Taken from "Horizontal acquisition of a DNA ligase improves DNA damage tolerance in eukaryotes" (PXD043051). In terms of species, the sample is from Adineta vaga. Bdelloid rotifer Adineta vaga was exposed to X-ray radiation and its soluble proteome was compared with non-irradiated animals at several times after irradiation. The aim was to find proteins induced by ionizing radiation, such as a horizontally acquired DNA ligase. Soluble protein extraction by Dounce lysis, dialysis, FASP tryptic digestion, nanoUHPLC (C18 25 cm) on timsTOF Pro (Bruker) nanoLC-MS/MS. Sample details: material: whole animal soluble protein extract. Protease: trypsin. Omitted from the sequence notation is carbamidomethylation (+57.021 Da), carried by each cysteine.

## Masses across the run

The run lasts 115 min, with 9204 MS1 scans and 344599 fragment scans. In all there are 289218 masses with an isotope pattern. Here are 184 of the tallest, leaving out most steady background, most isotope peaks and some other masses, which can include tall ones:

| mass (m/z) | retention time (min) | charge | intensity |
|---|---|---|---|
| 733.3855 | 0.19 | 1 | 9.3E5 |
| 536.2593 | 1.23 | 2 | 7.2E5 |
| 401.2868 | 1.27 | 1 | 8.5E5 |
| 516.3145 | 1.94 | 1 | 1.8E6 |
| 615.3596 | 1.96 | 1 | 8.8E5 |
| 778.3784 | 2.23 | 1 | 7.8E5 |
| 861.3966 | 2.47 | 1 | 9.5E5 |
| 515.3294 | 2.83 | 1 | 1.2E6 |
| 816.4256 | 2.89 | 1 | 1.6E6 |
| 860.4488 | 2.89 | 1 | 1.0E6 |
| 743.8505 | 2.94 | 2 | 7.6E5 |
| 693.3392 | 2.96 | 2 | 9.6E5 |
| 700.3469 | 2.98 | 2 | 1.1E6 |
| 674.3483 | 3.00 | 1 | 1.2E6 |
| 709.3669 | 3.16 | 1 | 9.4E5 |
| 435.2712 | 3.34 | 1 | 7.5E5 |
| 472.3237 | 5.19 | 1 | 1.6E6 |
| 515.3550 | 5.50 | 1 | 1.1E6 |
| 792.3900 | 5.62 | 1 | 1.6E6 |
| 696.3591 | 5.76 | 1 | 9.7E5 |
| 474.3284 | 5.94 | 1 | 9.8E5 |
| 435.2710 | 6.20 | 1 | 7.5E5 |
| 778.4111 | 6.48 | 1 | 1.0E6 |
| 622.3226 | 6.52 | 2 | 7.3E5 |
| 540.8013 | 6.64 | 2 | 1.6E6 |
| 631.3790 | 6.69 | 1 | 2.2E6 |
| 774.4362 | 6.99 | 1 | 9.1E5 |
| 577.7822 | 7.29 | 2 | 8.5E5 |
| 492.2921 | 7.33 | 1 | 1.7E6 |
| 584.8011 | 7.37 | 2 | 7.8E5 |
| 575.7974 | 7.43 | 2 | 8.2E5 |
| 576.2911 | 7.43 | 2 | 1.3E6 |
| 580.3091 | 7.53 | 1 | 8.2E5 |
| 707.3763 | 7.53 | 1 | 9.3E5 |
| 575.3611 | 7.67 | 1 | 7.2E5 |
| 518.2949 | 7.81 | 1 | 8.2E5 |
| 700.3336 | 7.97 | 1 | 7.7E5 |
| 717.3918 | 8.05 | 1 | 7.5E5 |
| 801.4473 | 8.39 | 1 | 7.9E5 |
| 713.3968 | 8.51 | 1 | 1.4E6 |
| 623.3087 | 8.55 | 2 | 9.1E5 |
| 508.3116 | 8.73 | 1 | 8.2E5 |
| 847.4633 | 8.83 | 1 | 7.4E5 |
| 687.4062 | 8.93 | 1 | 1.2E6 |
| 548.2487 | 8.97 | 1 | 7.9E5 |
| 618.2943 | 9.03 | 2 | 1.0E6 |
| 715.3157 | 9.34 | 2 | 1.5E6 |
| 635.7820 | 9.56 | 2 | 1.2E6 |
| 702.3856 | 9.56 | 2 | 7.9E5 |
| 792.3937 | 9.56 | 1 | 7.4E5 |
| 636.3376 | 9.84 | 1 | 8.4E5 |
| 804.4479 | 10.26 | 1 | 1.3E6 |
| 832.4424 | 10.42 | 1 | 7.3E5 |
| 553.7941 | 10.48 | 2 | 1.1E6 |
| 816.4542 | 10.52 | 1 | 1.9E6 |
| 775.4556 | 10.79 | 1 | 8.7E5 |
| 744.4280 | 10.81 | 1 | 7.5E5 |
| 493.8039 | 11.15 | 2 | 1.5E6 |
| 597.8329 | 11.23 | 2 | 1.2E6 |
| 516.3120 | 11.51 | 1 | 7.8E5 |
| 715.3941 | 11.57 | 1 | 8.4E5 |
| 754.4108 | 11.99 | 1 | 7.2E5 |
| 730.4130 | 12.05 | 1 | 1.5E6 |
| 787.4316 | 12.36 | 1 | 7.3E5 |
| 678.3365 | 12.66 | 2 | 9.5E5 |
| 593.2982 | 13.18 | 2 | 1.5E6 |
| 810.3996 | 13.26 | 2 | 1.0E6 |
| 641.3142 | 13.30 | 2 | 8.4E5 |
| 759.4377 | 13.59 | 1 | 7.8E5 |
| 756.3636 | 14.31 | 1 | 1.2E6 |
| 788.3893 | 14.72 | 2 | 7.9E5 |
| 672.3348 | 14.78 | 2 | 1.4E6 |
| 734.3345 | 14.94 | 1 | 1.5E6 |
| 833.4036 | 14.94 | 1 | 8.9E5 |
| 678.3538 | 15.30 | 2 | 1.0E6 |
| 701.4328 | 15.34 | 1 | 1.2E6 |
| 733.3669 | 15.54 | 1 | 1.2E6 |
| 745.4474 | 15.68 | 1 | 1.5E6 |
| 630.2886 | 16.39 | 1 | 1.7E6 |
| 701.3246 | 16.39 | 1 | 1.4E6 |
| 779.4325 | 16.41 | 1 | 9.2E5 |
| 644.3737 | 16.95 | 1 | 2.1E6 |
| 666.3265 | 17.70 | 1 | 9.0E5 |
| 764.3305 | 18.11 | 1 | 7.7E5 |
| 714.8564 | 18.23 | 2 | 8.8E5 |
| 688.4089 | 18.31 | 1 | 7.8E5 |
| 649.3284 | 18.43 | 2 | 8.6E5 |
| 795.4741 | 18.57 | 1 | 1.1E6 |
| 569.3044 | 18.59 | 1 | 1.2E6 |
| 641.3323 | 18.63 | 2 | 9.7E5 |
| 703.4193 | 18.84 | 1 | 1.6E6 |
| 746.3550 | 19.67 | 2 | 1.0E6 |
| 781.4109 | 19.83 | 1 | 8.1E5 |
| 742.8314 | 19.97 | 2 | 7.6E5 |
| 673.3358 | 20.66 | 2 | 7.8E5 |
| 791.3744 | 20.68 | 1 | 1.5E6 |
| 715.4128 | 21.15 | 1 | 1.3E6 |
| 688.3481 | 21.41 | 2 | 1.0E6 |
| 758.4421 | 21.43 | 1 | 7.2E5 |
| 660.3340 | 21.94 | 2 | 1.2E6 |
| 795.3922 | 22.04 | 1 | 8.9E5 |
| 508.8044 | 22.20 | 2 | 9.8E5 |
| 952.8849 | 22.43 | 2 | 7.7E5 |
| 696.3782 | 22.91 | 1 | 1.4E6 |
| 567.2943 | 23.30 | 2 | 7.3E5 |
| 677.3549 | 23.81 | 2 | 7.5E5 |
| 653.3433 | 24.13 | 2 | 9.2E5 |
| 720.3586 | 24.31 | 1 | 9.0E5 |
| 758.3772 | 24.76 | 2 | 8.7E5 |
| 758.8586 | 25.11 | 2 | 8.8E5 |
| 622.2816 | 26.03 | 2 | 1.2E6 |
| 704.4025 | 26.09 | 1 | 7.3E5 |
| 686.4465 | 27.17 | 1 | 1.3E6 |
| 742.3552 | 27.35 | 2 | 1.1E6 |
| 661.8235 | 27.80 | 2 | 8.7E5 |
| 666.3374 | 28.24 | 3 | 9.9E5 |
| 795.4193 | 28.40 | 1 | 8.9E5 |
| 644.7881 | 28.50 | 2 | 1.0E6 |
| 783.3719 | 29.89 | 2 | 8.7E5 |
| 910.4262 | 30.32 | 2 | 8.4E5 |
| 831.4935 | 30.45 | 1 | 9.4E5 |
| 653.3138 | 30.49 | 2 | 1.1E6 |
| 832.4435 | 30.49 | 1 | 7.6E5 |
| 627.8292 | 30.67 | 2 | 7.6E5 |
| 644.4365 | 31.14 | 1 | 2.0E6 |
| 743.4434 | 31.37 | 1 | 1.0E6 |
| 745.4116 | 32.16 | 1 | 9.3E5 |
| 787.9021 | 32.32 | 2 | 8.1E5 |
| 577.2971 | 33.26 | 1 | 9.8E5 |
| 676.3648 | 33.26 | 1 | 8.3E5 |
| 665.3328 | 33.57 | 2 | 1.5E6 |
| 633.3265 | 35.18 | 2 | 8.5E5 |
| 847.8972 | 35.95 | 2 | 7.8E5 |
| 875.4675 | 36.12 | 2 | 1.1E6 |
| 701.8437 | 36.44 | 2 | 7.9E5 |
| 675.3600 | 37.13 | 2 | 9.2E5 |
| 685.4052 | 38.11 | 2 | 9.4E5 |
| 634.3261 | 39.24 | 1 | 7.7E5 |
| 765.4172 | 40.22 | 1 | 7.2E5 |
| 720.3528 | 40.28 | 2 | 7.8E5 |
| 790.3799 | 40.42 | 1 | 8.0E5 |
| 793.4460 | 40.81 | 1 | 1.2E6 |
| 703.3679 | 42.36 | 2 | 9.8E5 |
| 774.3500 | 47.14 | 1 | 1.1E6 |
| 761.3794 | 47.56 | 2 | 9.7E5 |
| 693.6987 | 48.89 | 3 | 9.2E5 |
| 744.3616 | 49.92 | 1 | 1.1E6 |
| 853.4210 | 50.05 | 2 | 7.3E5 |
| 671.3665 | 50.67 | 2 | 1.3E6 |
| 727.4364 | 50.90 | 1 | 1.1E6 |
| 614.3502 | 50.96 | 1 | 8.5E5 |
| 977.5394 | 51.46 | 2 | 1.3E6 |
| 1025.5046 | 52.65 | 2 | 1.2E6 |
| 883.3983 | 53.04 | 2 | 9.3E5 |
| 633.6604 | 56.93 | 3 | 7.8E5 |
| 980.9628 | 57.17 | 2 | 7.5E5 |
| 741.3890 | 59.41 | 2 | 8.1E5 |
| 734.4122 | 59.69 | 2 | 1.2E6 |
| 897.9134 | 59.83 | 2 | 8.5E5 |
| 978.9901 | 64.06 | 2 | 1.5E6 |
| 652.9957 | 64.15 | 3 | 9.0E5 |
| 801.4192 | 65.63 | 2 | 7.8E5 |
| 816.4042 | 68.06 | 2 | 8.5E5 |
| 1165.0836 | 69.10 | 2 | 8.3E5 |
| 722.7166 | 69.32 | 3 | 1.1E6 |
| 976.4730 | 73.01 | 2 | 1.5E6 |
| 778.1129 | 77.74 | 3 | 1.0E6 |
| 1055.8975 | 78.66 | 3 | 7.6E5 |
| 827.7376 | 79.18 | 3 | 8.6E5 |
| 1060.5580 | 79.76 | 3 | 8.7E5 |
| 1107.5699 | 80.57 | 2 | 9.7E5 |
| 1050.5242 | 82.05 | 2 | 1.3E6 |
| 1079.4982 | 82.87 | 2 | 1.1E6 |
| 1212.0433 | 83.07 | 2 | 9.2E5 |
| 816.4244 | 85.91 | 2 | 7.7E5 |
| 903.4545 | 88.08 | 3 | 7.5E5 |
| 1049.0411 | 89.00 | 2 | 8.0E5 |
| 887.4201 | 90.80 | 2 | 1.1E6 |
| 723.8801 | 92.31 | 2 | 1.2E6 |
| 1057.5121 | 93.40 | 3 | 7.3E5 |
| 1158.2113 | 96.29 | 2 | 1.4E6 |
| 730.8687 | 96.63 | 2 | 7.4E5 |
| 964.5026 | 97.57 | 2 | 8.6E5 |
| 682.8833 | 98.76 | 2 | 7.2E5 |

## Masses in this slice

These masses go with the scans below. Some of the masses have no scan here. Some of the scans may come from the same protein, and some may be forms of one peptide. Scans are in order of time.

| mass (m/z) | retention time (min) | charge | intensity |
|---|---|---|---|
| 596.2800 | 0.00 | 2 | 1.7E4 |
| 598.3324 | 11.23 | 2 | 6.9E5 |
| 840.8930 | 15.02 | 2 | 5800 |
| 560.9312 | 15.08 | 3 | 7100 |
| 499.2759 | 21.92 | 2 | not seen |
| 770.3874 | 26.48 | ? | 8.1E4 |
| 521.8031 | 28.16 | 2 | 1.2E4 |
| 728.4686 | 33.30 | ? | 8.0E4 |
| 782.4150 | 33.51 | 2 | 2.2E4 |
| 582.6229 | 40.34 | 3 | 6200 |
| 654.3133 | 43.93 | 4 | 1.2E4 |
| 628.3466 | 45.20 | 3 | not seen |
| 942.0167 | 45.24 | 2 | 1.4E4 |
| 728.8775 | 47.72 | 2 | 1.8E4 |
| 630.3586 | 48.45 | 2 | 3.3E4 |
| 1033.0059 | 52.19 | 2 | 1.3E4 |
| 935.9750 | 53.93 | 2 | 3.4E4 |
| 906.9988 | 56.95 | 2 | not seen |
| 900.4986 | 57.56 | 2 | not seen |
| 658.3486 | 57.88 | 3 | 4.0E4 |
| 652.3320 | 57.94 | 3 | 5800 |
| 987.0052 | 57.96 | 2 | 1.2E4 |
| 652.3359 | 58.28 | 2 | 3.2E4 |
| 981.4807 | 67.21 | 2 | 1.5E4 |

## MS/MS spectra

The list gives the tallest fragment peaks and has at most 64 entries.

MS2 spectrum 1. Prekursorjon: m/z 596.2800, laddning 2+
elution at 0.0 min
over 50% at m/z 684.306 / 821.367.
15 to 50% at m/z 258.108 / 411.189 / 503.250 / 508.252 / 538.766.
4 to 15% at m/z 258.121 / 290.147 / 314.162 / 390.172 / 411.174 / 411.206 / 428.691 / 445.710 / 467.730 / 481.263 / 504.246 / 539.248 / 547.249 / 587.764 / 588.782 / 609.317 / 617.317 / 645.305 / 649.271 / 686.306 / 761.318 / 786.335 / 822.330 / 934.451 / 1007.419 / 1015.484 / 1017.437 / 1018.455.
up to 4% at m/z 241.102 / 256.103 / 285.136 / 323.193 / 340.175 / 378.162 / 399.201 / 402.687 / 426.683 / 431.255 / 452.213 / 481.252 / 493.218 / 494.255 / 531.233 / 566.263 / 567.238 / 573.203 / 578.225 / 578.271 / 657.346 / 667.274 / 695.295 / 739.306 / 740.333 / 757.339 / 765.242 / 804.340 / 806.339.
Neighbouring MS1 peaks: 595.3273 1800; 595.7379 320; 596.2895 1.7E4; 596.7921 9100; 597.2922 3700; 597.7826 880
Ions assigned: nothing assigned
Candidates: none found

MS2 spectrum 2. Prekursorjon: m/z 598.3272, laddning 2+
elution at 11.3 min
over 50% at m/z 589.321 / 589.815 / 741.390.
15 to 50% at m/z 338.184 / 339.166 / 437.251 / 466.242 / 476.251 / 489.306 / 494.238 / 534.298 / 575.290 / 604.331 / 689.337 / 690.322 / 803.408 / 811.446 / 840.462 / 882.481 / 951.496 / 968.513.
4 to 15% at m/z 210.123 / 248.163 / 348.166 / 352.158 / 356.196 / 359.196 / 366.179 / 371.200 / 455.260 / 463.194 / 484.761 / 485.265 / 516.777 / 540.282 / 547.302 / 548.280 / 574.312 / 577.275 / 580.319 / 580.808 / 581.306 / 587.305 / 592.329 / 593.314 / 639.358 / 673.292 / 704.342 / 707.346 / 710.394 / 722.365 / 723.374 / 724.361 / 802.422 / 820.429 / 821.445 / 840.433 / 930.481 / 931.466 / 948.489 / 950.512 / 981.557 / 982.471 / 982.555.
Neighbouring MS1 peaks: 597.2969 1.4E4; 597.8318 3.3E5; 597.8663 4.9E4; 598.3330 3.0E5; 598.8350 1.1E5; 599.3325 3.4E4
Ions assigned: 210.123 = b2-H2O; 248.163 = y2; 338.184 = b3-H2O; 339.166 = b3-NH3; 356.196 = b3; 359.196 = y3-NH3; 366.179 = internal-HDL; 371.200 = y6++; 437.251 = b4-H2O; 455.260 = b4; 466.242 = b8-NH3++; 476.251 = y8-NH3++; 484.761 = y8++; 489.306 = y4; 494.238 = internal-HDLQ; 534.298 = y9++; 574.312 = b5-H2O; 575.290 = b5-NH3; 587.305 = y5-NH3; 589.321 = p-H2O++; 589.815 = p-NH3++; 592.329 = b5; 604.331 = y5; 689.337 = b6-H2O; 690.322 = b6-NH3; 707.346 = b6; 723.374 = y6-H2O; 724.361 = y6-NH3; 741.390 = y6; 802.422 = b7-H2O; 803.408 = b7-NH3; 820.429 = b7; 840.462 = y7; 930.481 = b8-H2O; 931.466 = b8-NH3; 948.489 = b8; 950.512 = y8-H2O; 951.496 = y8-NH3; 968.513 = y8
Candidates:
1. QVQVHDLQTK, 99%

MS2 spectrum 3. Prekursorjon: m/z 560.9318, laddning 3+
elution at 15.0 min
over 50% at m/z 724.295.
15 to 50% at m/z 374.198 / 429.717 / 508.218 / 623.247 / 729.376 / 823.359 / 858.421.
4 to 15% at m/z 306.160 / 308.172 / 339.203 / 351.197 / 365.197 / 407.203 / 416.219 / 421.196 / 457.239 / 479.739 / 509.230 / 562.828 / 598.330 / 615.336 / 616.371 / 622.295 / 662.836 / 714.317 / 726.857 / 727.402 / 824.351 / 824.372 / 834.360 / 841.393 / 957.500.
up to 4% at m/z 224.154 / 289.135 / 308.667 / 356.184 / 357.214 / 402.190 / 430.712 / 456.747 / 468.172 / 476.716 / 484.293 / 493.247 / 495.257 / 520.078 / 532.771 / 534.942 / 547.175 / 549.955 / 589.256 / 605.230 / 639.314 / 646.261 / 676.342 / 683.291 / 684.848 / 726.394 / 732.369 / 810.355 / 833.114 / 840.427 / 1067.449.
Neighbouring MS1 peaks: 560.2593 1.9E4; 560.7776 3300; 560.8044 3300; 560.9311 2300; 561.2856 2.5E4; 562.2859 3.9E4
Ions assigned: 289.135 = y2-NH3; 306.160 = y2; 308.172 = b5++; 356.184 = b3-H2O; 365.197 = b6++; 374.198 = b3; 421.196 = b7-NH3++; 429.717 = b7++; 508.218 = y4; 605.230 = y5-H2O; 615.336 = b5; 622.295 = b11-NH3++; 623.247 = y5; 714.317 = y12-NH3++; 724.295 = y6; 729.376 = b6; 823.359 = y7; 840.427 = b7-H2O; 841.393 = b7-NH3; 858.421 = b7; 957.500 = b8
Candidates:
1. VHHLQNEVTDSDMR, 99%

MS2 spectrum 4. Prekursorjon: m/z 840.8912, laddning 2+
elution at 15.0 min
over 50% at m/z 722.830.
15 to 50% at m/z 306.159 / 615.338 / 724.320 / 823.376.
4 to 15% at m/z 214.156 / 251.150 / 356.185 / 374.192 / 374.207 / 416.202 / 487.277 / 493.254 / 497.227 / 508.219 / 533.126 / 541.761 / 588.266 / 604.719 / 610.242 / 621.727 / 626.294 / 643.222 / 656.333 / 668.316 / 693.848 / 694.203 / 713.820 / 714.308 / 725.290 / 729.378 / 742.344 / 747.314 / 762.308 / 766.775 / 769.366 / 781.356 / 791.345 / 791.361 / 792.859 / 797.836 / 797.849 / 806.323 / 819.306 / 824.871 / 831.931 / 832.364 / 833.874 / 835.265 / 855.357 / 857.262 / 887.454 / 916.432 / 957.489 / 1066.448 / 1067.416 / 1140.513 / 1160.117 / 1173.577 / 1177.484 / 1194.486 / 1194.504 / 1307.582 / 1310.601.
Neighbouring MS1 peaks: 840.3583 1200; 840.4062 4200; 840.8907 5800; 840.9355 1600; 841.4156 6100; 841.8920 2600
The same neutral mass as scan 3, at another charge and at about the same time. Recurring here: scan 3's b3, b5, b6, b8, y2 and y4.
Ions assigned: 251.150 = internal-HL; 306.159 = y2; 356.185 = b3-H2O; 374.192 = b3; 487.277 = b4; 493.254 = internal-HLQN; 508.219 = y4; 615.338 = b5; 713.820 = y12-H2O++; 714.308 = y12-NH3++; 722.830 = y12++; 729.378 = b6; 791.361 = y13++; 806.323 = y7-NH3; 957.489 = b8; 1066.448 = y9; 1173.577 = b10; 1177.484 = y10-NH3; 1194.504 = y10; 1307.582 = y11
Candidates:
1. VHHLQNEVTDSDMR, 99%

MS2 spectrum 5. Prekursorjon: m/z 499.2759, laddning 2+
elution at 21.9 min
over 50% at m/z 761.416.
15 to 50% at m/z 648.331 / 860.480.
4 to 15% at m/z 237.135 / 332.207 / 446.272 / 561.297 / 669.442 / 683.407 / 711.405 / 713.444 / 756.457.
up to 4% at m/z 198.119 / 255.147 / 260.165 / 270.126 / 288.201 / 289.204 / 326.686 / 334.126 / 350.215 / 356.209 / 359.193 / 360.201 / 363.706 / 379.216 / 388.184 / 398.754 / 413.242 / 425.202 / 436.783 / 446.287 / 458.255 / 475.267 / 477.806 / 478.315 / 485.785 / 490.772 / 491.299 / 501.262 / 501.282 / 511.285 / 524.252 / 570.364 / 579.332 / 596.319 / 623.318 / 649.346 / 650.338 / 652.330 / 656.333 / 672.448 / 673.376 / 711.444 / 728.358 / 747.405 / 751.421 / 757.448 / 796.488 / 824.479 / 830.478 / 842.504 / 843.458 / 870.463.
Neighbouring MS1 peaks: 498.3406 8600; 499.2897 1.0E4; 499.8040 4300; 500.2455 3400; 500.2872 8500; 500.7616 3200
Ions assigned: 237.135 = b2; 332.207 = b3-H2O; 350.215 = b3; 446.272 = y4; 561.297 = y5; 623.318 = b6; 648.331 = y6; 761.416 = y7; 843.458 = y8-NH3; 860.480 = y8
Candidates:
1. HVLSDALSR, 99%

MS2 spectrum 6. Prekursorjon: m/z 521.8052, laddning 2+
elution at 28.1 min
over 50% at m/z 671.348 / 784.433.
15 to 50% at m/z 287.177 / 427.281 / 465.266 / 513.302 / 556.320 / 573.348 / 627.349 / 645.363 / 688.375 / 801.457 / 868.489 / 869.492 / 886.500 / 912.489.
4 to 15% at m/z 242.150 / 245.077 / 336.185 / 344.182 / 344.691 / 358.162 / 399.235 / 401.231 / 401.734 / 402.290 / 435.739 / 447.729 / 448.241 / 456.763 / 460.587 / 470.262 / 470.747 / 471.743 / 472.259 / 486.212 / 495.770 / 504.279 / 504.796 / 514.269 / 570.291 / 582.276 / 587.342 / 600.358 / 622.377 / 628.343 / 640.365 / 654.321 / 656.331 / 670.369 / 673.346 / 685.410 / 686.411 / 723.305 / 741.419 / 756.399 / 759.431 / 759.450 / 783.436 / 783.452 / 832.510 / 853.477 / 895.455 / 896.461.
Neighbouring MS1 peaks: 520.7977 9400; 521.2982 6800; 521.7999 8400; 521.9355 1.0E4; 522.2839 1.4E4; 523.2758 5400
Ions assigned: 242.150 = b2; 245.077 = internal-DE; 287.177 = y4++; 344.691 = y5++; 358.162 = internal-IDE; 399.235 = internal-ELR; 401.231 = y6++; 427.281 = y3-NH3; 465.266 = y7++; 470.262 = b4; 556.320 = y4-NH3; 573.348 = y4; 582.276 = b5-NH3; 670.369 = y5-H2O; 671.348 = y5-NH3; 688.375 = y5; 783.452 = y6-H2O; 784.433 = y6-NH3; 801.457 = y6; 868.489 = b7; 869.492 = b7 M+1; 912.489 = y7-NH3
Candidates:
1. LQIDELRR, 80%
2. another sequence or form, 20%

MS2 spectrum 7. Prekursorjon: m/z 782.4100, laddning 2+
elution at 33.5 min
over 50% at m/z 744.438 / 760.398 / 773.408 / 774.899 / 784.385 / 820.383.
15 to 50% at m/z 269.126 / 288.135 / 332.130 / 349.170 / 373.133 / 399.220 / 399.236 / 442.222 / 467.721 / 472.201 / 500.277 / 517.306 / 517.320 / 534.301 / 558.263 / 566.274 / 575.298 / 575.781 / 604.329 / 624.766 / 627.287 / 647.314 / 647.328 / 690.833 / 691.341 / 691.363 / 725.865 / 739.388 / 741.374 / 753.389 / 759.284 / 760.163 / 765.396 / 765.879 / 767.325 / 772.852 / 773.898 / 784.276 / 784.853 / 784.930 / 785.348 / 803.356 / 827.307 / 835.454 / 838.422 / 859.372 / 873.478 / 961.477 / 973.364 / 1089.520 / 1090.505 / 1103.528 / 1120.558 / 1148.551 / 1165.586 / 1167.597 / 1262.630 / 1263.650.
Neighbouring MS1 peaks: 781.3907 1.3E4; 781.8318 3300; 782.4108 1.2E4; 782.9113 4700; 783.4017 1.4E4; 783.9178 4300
Ions assigned: 373.133 = internal-EEN; 399.236 = b3; 467.721 = b7++; 500.277 = y4-NH3; 517.306 = y4; 566.274 = b9-NH3++; 691.341 = b5; 725.865 = y11++; 744.438 = y6; 773.408 = p-H2O++; 773.898 = p-NH3++; 803.356 = b6-NH3; 820.383 = b6; 873.478 = y7; 1120.558 = a9; 1148.551 = b9; 1165.586 = y9
Candidates:
1. IREYEENLTIQR, 98%

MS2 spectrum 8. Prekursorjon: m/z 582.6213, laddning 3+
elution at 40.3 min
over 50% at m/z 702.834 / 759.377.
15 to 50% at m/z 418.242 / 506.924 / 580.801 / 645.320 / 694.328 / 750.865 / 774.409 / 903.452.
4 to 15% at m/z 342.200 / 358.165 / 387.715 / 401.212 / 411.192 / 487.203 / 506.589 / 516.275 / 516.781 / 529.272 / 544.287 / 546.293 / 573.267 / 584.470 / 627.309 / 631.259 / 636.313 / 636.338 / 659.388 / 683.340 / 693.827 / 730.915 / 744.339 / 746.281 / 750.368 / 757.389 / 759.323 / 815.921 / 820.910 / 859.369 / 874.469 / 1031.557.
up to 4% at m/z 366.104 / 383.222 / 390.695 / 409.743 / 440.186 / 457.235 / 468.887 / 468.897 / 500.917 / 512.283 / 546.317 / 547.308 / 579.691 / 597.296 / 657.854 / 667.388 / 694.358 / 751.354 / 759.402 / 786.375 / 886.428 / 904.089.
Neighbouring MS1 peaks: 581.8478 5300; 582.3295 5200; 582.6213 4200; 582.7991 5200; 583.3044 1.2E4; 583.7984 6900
Ions assigned: 342.200 = b3; 387.715 = y6++; 401.212 = y3-NH3; 418.242 = y3; 457.235 = b4; 487.203 = internal-LDEE; 506.589 = y12+++; 506.924 = y12+++ M+1; 516.275 = y8++; 516.781 = y8++ M+1; 529.272 = y4-NH3; 546.293 = y4; 580.801 = y9++; 636.313 = y10-H2O++; 645.320 = y10++; 659.388 = y5; 693.827 = y11-H2O++; 694.328 = y11-NH3++; 702.834 = y11++; 750.368 = y12-H2O++; 750.865 = y12-NH3++; 757.389 = y6-NH3; 759.377 = y12++; 774.409 = y6; 786.375 = b13++; 815.921 = y13++; 886.428 = y7-NH3; 903.452 = y7; 1031.557 = y8
Candidates:
1. DILDEEKEDLQKDR, 99%

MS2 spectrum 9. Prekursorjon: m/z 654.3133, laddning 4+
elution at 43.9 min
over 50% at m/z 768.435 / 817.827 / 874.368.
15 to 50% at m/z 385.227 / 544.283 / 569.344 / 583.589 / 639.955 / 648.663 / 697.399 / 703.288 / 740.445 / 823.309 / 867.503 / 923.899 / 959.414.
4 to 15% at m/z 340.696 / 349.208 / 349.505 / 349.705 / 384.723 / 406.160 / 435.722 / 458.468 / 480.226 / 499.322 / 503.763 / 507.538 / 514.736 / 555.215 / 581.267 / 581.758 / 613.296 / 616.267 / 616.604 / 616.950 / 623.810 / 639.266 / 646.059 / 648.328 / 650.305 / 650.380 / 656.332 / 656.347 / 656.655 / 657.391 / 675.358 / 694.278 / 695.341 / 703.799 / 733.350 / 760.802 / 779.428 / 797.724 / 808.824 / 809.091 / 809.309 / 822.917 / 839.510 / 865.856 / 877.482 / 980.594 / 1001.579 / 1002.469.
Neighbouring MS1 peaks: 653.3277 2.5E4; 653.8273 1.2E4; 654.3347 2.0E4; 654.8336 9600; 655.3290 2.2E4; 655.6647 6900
Ions assigned: 340.696 = b6-NH3++; 349.208 = b6++; 384.723 = b7++; 507.538 = y13+++; 514.736 = y9-H2O++; 569.344 = b5; 581.267 = y10++; 616.267 = y16+++; 616.604 = y16+++ M+1; 639.955 = y17+++; 694.278 = y12-H2O++; 697.399 = b6; 703.288 = y12++; 740.445 = a7; 760.802 = y13++; 768.435 = b7; 808.824 = y14-H2O++; 809.309 = y14-NH3++; 817.827 = y14++; 839.510 = a8; 865.856 = y15-NH3++; 867.503 = b8; 874.368 = y15++; 923.899 = y16++; 959.414 = y17++; 980.594 = b9
Candidates:
1. LRDIAQAVLNDEDDRYDGHDAGR, 90%

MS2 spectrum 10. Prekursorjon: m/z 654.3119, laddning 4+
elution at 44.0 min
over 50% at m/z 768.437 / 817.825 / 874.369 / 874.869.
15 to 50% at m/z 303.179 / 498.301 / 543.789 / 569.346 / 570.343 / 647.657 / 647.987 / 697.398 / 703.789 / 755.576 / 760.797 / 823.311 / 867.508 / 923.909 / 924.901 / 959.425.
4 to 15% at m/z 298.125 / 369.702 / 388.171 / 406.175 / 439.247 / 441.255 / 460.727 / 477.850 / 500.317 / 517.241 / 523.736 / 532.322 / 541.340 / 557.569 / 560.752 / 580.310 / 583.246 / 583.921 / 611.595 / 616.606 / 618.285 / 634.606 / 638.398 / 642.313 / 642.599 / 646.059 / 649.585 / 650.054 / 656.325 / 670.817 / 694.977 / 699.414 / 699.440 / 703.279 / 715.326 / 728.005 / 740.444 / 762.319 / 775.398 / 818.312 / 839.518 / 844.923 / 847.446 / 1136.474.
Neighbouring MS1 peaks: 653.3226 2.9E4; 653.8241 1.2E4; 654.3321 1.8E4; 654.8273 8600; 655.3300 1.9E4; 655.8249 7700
The same precursor as scan 9 and at about the same time. The peaks in common include that scan's b7, b8, y12++, y13++, y14++, y15++, y16++ and y17++.
Ions assigned: 303.179 = y3; 498.301 = b4; 523.736 = y9++; 569.346 = b5; 583.246 = y15+++; 650.054 = p-NH3++++; 697.398 = b6; 703.279 = y12++; 740.444 = a7; 760.797 = y13++; 768.437 = b7; 817.825 = y14++; 867.508 = b8; 874.369 = y15++; 874.869 = y15++ M+1; 923.909 = y16++; 959.425 = y17++
Candidates:
1. LRDIAQAVLNDEDDRYDGHDAGR, 90%

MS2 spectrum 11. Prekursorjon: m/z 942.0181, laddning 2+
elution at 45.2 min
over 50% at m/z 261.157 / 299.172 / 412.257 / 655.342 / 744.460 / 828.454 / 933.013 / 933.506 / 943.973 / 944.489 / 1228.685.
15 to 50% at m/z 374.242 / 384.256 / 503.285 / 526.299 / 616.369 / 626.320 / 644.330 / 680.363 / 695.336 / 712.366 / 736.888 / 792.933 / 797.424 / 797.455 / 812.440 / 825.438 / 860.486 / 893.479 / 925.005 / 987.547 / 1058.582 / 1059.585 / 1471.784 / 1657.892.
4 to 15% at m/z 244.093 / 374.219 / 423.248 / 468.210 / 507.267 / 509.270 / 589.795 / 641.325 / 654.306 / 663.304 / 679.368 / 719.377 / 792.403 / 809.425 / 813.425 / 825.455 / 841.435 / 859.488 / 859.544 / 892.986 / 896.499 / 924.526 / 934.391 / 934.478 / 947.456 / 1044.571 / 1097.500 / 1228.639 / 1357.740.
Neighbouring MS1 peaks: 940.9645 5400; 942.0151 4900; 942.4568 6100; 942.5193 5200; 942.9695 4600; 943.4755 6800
Ions assigned: 244.093 = internal-NE; 261.157 = y2; 299.172 = b3; 374.242 = y3; 412.257 = b4; 503.285 = y4; 509.270 = b5-NH3; 526.299 = b5; 616.369 = y5; 655.342 = b6; 679.368 = y12++; 695.336 = b7-NH3; 712.366 = b7; 744.460 = y6; 792.933 = y14++; 797.455 = a8; 825.455 = b8; 828.454 = y15++; 859.488 = y7; 896.499 = b9; 933.013 = p-H2O++; 933.506 = p-NH3++; 987.547 = y8; 1058.582 = y9; 1059.585 = y9 M+1; 1228.685 = y11; 1357.740 = y12; 1471.784 = y13
Candidates:
1. VQALNEGLAQDKIELNK, 99%

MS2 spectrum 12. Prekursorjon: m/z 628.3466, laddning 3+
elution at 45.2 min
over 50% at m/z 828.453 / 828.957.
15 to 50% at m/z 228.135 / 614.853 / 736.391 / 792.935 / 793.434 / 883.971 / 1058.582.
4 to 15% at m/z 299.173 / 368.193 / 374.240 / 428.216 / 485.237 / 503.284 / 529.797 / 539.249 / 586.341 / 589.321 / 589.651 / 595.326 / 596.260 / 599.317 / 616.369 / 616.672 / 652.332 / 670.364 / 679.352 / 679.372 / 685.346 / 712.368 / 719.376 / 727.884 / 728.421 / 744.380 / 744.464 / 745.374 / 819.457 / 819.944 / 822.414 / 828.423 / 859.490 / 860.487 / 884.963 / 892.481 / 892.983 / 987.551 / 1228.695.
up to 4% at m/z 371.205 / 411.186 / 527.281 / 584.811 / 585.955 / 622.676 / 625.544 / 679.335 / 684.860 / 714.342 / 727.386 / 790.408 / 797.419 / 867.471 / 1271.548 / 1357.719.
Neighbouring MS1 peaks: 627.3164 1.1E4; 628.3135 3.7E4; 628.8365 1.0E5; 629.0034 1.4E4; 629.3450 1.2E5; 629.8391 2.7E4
The same neutral mass as scan 11, in a different charge state and at about the same time. The peaks in common include scan 11's y6, y7, y8, y9, y11, y12++, y14++ and y15++.
Ions assigned: 228.135 = b2; 299.173 = b3; 374.240 = y3; 428.216 = internal-ALNE; 503.284 = y4; 529.797 = y9++; 586.341 = y10++; 595.326 = y16+++; 614.853 = y11++; 616.369 = y5; 622.676 = p-NH3+++; 670.364 = y12-H2O++; 679.372 = y12++; 712.368 = b7; 727.386 = y13-H2O++; 727.884 = y13-NH3++; 736.391 = y13++; 744.464 = y6; 792.935 = y14++; 793.434 = y14++ M+1; 819.457 = y15-H2O++; 819.944 = y15-NH3++; 828.453 = y15++; 828.957 = y15++ M+1; 859.490 = y7; 860.487 = y7 M+1; 883.971 = y16-NH3++; 892.481 = y16++; 892.983 = y16++ M+1; 987.551 = y8; 1058.582 = y9; 1228.695 = y11
Candidates:
1. VQALNEGLAQDKIELNK, 99%

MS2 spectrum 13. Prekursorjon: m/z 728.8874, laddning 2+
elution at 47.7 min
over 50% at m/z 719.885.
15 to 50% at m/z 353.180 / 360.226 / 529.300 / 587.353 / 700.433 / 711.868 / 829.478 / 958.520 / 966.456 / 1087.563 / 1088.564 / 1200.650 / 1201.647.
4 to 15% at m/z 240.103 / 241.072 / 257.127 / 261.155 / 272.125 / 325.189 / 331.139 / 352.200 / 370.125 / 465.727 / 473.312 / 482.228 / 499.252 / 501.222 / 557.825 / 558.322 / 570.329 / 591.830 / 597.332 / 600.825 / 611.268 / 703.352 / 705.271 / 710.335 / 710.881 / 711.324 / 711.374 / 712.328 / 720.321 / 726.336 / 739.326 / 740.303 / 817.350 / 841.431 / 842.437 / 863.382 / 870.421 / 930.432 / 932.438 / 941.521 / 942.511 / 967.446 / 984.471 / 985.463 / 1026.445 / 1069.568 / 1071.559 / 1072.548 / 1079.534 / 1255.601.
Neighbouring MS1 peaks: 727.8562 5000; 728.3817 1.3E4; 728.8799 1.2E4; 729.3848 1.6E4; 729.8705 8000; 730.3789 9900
Ions assigned: 257.127 = b2; 261.155 = y2; 352.200 = b3-H2O; 353.180 = b3-NH3; 360.226 = y3; 473.312 = y4; 482.228 = b4-NH3; 499.252 = b4; 501.222 = internal-IEEE; 570.329 = y5-NH3; 587.353 = y5; 591.830 = y10-H2O++; 600.825 = y10++; 611.268 = b5-NH3; 700.433 = y6; 719.885 = p-H2O++; 739.326 = b6-H2O; 740.303 = b6-NH3; 829.478 = y7; 870.421 = b7; 958.520 = y8; 966.456 = b8-H2O; 967.446 = b8-NH3; 984.471 = b8; 1069.568 = y9-H2O; 1079.534 = b9-H2O; 1087.563 = y9; 1088.564 = y9 M+1; 1200.650 = y10; 1201.647 = y10 M+1
Candidates:
1. QQIEEELNIVNK, 99%

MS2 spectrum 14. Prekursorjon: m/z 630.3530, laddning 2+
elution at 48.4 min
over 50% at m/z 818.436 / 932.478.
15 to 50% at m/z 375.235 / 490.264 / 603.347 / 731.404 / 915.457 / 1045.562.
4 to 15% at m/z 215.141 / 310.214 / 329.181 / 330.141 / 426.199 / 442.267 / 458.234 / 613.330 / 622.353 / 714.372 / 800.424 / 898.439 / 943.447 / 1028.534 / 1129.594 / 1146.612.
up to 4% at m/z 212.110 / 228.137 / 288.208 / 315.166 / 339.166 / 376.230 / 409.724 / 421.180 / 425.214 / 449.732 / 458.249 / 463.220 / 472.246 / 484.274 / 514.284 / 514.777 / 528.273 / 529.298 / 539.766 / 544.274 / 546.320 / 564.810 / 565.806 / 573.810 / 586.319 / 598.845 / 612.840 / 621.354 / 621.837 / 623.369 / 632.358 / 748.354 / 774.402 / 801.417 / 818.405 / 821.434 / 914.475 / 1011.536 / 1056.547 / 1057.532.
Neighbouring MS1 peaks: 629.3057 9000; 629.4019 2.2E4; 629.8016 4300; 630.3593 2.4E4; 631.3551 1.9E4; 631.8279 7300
Ions assigned: 215.141 = b2; 288.208 = y2; 310.214 = b3-H2O; 315.166 = internal-LNS; 329.181 = internal-TLN; 330.141 = internal-NSQ; 375.235 = y3; 409.724 = y7++; 442.267 = b4; 458.234 = y8-NH3++; 472.246 = y4-H2O; 490.264 = y4; 514.284 = y9-H2O++; 514.777 = y9-NH3++; 529.298 = b5; 564.810 = y10-H2O++; 573.810 = y10++; 586.319 = y5-NH3; 603.347 = y5; 621.354 = p-H2O++; 621.837 = p-NH3++; 714.372 = y6-NH3; 731.404 = y6; 800.424 = y7-H2O; 801.417 = y7-NH3; 818.436 = y7; 914.475 = y8-H2O; 915.457 = y8-NH3; 932.478 = y8; 1028.534 = y9-NH3; 1045.562 = y9; 1129.594 = y10-NH3; 1146.612 = y10
Candidates:
1. LTLNSQIDSLR, 99%

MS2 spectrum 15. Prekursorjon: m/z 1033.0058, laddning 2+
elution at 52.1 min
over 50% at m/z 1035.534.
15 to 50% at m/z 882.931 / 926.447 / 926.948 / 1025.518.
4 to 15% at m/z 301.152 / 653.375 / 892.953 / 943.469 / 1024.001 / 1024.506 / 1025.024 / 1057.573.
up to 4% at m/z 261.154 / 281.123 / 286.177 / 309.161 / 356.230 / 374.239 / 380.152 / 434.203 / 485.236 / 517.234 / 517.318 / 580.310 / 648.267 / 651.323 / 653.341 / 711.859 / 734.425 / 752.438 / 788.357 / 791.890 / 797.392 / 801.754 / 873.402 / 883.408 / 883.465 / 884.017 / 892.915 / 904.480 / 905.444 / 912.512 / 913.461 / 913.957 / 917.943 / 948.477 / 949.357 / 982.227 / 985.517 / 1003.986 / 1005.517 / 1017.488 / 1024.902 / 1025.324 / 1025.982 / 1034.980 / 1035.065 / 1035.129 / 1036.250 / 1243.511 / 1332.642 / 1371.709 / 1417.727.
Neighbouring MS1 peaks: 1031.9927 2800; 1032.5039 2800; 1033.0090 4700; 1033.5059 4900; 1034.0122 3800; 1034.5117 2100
Ions assigned: 261.154 = y2; 301.152 = b3; 356.230 = y3-H2O; 374.239 = y3; 485.236 = b5; 653.375 = y6; 752.438 = y7; 882.931 = y17++; 917.943 = y18-NH3++; 926.447 = y18++; 926.948 = y18++ M+1; 1024.001 = p-H2O++; 1024.506 = p-NH3++; 1057.573 = y10; 1417.727 = y14
Candidates:
1. NVSPSYGDSTFSAVHAALNK, 90%

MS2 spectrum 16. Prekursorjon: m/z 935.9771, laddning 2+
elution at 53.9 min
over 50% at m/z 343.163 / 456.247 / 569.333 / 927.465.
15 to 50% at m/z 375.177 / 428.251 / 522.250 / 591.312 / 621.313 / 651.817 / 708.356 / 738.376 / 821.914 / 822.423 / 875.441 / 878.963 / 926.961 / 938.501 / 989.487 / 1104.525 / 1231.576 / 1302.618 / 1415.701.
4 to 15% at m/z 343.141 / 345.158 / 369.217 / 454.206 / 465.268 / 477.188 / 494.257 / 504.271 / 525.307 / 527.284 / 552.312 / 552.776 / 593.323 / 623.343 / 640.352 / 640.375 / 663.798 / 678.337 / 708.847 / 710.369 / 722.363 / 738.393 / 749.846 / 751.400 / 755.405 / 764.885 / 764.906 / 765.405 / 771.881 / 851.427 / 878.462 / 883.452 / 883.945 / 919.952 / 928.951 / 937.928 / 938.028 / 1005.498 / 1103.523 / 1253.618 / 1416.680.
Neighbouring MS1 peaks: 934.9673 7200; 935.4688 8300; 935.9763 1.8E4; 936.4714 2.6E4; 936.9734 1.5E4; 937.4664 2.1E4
Ions assigned: 343.163 = b3; 428.251 = a4; 456.247 = b4; 504.271 = y4; 527.284 = b5; 623.343 = b6-NH3; 640.375 = b6; 708.356 = y13++; 751.400 = b7-H2O; 764.906 = y14++; 765.405 = y14++ M+1; 878.963 = y16++; 926.961 = p-H2O++; 927.465 = p-NH3++; 1231.576 = y11; 1253.618 = b12; 1415.701 = y13
Candidates:
1. NVELALEGAN(deam)QINSELR, 15%
2. NVELALEGANQIN(deam)SELR, 10%
3. NVELALEGANQ(deam)INSELR, 10%
4. another sequence or form, 65%
Same sequence; the site is what is uncertain.

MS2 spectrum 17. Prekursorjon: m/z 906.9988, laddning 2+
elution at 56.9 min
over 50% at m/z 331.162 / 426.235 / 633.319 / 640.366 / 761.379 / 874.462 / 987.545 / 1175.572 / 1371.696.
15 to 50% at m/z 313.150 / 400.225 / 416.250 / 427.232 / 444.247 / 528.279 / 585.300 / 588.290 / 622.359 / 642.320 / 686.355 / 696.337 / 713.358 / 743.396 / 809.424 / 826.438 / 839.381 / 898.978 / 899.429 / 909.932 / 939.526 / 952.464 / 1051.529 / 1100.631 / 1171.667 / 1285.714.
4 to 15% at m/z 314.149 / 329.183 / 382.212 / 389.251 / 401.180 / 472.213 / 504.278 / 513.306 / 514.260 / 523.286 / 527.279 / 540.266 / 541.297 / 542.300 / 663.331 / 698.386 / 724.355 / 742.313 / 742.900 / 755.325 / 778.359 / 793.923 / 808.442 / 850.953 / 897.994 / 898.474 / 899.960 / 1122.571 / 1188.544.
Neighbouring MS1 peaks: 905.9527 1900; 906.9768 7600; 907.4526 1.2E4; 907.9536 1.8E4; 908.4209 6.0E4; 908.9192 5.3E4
Ions assigned: 314.149 = internal-AQN; 329.183 = b3; 382.212 = b4-H2O; 389.251 = y3; 401.180 = internal-SAQN; 427.232 = internal-QNAL; 504.278 = y4; 528.279 = b5; 633.319 = y5; 642.320 = b6; 696.337 = b7-NH3; 698.386 = y12-H2O++; 713.358 = b7; 742.900 = y13++; 743.396 = y13++ M+1; 761.379 = y6; 826.438 = b8; 874.462 = y7; 897.994 = p-H2O++; 898.474 = p-NH3++; 939.526 = b9; 987.545 = y8; 1100.631 = y9; 1171.667 = y10; 1285.714 = y11
Candidates:
1. LQSAQNALLLQEDTIR, 99%
Likely interfering peptide: TQTLPVPAMNVNDSVTK [z=2] - 331.162 = b3; 444.247 = b4; 541.297 = b5; 640.366 = b6; 663.331 = y6; 1175.572 = y11; 1371.696 = y13

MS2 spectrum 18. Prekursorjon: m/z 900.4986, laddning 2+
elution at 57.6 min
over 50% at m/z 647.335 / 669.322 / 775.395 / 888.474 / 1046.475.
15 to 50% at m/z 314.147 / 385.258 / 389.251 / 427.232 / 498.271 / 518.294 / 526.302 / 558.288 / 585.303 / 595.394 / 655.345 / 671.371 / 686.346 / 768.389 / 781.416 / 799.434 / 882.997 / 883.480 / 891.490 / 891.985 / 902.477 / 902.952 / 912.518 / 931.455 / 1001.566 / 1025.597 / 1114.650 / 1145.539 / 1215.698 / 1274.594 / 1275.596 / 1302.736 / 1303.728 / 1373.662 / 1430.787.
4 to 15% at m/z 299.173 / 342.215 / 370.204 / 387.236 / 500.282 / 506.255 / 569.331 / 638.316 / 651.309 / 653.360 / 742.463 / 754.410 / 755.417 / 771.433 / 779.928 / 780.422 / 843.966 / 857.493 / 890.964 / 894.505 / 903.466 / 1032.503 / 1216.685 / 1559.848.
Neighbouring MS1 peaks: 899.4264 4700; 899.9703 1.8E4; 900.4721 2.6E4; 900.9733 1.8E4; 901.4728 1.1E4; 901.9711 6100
Ions assigned: 299.173 = b3; 342.215 = a4; 370.204 = b4; 389.251 = y3; 498.271 = b5; 500.282 = y4-H2O; 518.294 = y4; 585.303 = b6; 647.335 = y5; 669.322 = b7-NH3; 686.346 = b7; 771.433 = a8; 775.395 = y6; 779.928 = y14++; 781.416 = b8-H2O; 799.434 = b8; 843.966 = y15++; 888.474 = y7; 891.490 = p-H2O++; 891.985 = p-NH3++; 894.505 = b9-H2O; 912.518 = b9; 1001.566 = y8; 1025.597 = b10; 1114.650 = y9; 1215.698 = y10; 1302.736 = y11; 1303.728 = y11 M+1; 1430.787 = y12
Candidates:
1. LQGAQSTLLLQEETIR, 99%
Likely interfering peptide: EKEIDQQADFPIPIR [z=2] - 385.258 = y3; 595.394 = y5; 742.463 = y6; 857.493 = y7

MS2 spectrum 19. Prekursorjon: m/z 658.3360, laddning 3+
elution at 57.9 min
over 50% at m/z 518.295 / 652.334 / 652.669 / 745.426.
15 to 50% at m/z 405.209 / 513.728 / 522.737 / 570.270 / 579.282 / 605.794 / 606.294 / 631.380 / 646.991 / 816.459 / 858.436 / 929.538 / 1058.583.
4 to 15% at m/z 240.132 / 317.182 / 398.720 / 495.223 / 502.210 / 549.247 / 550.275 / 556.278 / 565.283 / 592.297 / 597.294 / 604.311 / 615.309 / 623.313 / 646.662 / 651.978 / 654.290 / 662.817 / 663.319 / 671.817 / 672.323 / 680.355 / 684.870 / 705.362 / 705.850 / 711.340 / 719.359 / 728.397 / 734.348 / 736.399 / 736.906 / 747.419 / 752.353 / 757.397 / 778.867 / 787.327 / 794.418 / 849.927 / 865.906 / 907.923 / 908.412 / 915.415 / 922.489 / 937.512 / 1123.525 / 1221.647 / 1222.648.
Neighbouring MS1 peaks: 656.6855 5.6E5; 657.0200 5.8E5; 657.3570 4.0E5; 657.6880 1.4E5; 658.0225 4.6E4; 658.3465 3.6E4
Ions assigned: 240.132 = b2-H2O; 405.209 = y3; 495.223 = internal-EDLH; 502.210 = b4; 513.728 = b8-H2O++; 518.295 = y4; 522.737 = b8++; 570.270 = b9-H2O++; 579.282 = b9++; 597.294 = b5-H2O; 605.794 = b10-H2O++; 606.294 = b10-NH3++; 615.309 = b5; 631.380 = y5; 652.334 = p-H2O+++; 652.669 = p-NH3+++; 662.817 = b11-H2O++; 663.319 = b11-H2O++ M+1; 671.817 = b11++; 672.323 = b11++ M+1; 719.359 = b12-H2O++; 728.397 = y6-NH3; 734.348 = b6-H2O; 736.399 = y12++; 736.906 = y12++ M+1; 745.426 = y6; 752.353 = b6; 816.459 = y7; 849.927 = y14-NH3++; 858.436 = y14++; 915.415 = b7; 922.489 = y15++; 929.538 = y8; 1058.583 = y9; 1221.647 = y10; 1222.648 = y10 M+1
Candidates:
1. EKEDLHYELANIITER, 99%

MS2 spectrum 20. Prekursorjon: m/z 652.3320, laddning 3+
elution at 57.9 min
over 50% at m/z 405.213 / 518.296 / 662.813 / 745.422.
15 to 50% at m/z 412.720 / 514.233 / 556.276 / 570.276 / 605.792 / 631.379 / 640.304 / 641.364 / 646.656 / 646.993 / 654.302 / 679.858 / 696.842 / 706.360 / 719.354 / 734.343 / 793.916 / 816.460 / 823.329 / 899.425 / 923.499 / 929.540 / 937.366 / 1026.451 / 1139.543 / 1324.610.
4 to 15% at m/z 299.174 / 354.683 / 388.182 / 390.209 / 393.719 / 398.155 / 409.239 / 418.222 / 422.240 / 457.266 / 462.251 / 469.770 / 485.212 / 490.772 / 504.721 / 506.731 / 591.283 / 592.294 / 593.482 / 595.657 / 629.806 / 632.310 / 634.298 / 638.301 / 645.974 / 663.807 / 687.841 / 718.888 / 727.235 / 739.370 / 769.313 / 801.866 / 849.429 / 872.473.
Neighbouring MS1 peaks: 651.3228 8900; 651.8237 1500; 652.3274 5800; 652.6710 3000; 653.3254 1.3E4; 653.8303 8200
Ions assigned: nothing assigned
Candidates: no reliable match

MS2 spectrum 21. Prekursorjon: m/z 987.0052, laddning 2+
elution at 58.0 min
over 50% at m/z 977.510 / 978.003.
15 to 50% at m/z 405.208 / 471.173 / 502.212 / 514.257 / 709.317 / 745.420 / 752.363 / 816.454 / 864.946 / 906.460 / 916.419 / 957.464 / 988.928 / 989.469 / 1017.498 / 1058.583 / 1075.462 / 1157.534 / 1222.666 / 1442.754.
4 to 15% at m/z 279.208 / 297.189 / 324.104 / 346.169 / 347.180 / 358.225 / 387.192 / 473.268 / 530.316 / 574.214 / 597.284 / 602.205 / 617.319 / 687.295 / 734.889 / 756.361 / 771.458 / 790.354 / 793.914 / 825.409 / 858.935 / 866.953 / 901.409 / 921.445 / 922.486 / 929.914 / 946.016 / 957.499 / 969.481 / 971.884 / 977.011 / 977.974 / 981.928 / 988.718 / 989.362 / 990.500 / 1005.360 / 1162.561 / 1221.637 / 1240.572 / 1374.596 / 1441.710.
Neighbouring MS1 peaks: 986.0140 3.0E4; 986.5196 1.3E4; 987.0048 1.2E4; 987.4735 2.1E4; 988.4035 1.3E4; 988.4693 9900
Same neutral mass as scan 19, in a different charge state and at about the same time. The peaks in common include that scan's b4, b6, y3, y6, y7, y9, y10 and y15++.
Ions assigned: 387.192 = b3; 405.208 = y3; 502.212 = b4; 597.284 = b5-H2O; 745.420 = y6; 752.363 = b6; 793.914 = y13++; 816.454 = y7; 922.486 = y15++; 978.003 = p-H2O++; 1058.583 = y9; 1157.534 = b9; 1221.637 = y10
Candidates:
1. EKEDLHYELANIITER, 99%

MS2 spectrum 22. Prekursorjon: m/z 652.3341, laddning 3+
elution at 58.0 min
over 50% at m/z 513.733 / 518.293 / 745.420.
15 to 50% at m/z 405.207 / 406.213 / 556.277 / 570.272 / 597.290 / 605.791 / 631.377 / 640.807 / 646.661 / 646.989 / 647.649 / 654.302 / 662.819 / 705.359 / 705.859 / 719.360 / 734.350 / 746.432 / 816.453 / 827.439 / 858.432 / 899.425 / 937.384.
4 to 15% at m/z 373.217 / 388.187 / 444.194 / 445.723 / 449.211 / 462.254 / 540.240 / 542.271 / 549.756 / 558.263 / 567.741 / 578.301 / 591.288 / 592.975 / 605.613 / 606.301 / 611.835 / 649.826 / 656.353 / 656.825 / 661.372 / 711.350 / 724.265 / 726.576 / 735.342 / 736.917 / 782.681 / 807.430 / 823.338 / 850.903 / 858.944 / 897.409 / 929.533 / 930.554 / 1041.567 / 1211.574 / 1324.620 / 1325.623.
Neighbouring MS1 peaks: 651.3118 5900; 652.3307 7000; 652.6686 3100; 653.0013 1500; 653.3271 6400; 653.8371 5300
Compared with scan 19, the neutral mass is about 18.01 Da lighter. Recurring here: that scan's y3, y4, y5, y6, y7, y8 and y14++. Moved by the same mass, divided by the ion's charge: that scan's b5 to 597.290, b6 to 734.350, b7 to 897.409, b8++ to 513.733, b9++ to 570.272.
Ions assigned: 373.217 = y6++; 388.187 = y3-NH3; 405.207 = y3; 449.211 = b7++; 513.733 = b8++; 518.293 = y4; 570.272 = b9++; 597.290 = b5; 605.791 = b10++; 631.377 = y5; 646.661 = p-NH3+++; 654.302 = b11-NH3++; 662.819 = b11++; 719.360 = b12++; 734.350 = b6; 745.420 = y6; 816.453 = y7; 858.432 = y14++; 897.409 = b7; 929.533 = y8; 1041.567 = y9-NH3; 1324.620 = b11; 1325.623 = b11 M+1
Candidates:
1. (pyro)-EKEDLHYELANIITER, 60%
2. another sequence or form, 40%

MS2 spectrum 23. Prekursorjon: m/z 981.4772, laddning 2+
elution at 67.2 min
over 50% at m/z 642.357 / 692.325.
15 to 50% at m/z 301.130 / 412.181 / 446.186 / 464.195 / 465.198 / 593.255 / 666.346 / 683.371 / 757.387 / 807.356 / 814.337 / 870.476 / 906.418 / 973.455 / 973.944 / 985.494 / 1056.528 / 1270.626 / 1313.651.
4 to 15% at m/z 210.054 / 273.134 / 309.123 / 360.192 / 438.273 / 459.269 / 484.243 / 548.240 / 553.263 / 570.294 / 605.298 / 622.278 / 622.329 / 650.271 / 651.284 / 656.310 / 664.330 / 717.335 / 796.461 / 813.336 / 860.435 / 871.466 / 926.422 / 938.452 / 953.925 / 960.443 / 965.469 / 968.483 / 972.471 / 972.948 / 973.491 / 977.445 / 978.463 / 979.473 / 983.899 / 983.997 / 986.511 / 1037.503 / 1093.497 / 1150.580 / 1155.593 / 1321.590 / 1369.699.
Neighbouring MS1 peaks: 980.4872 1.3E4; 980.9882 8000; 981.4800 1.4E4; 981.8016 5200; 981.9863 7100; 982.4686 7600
Ions assigned: 412.181 = b5-H2O; 593.255 = b6; 642.357 = y5; 664.330 = a7; 692.325 = b7; 757.387 = y6; 807.356 = b8; 870.476 = y7; 906.418 = b9; 968.483 = y8-NH3; 972.471 = p-H2O++; 972.948 = p-NH3++; 973.455 = p-NH3++ M+1; 977.445 = b10; 985.494 = y8; 1056.528 = y9; 1155.593 = y10; 1270.626 = y11; 1369.699 = y12
Candidates:
1. SPGSTYVDVADIDPEQIR, 90%

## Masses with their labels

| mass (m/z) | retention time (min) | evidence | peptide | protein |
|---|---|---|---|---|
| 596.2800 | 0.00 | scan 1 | unknown | - |
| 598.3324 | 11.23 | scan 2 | QVQVHDLQTK | Rootletin-like protein (A0A814ZHU5) |
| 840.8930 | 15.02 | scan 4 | VHHLQNEVTDSDMR | a variant or close relative of Rootletin-like protein (A0A814ZHU5) |
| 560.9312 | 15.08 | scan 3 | VHHLQNEVTDSDMR | a variant or close relative of Rootletin-like protein (A0A814ZHU5) |
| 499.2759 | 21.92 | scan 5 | HVLSDALSR | a variant or close relative of Rootletin-like protein (A0A814ZHU5) |
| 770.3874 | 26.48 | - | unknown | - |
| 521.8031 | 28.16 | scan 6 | LQIDELRR (uncertain) | a variant or close relative of Rootletin-like protein (A0A814ZHU5), if the peptide is right |
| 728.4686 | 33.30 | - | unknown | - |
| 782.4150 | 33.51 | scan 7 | IREYEENLTIQR | a variant or close relative of Rootletin-like protein (A0A814ZHU5) |
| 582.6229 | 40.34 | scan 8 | DILDEEKEDLQKDR | a variant or close relative of Rootletin-like protein (A0A814ZHU5) |
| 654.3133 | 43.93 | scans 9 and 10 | LRDIAQAVLNDEDDRYDGHDAGR | Rootletin-like protein (A0A814ZHU5) |
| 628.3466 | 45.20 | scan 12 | VQALNEGLAQDKIELNK | Rootletin-like protein (A0A814ZHU5) |
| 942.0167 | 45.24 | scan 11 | VQALNEGLAQDKIELNK | Rootletin-like protein (A0A814ZHU5) |
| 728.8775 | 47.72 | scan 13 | QQIEEELNIVNK | a variant or close relative of Rootletin-like protein (A0A814ZHU5) |
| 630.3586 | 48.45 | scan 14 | LTLNSQIDSLR | Rootletin-like protein (A0A814ZHU5) |
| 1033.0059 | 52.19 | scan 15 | NVSPSYGDSTFSAVHAALNK | Rootletin-like protein (A0A814ZHU5) |
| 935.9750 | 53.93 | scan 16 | NVELALEGAN(deam)QINSELR (only a guess) | a variant or close relative of Rootletin-like protein (A0A814ZHU5), if the peptide is right |
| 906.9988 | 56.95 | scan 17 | LQSAQNALLLQEDTIR | a variant or close relative of Rootletin-like protein (A0A814ZHU5) |
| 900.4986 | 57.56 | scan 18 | LQGAQSTLLLQEETIR | a variant or close relative of Rootletin-like protein (A0A814ZHU5) |
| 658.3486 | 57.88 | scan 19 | EKEDLHYELANIITER | a variant or close relative of Rootletin-like protein (A0A814ZHU5) |
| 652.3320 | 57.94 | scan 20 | unknown | - |
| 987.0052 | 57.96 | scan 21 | EKEDLHYELANIITER | a variant or close relative of Rootletin-like protein (A0A814ZHU5) |
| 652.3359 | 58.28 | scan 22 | (pyro)-EKEDLHYELANIITER (uncertain) | a variant or close relative of Rootletin-like protein (A0A814ZHU5), if the peptide is right |
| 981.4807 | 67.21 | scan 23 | SPGSTYVDVADIDPEQIR | a variant or close relative of Rootletin-like protein (A0A814ZHU5) |

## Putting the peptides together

- Scans 2, 3, 4, 5, 7, 8, 9, 10, 11, 12, 13, 14, 15, 17, 18, 19, 21 and 23: 14 peptides of Rootletin-like protein (EDS130_LOCUS27565, A0A814ZHU5, Adineta ricciae) or of its close relatives. Scans 6, 16 and 22 may belong here too.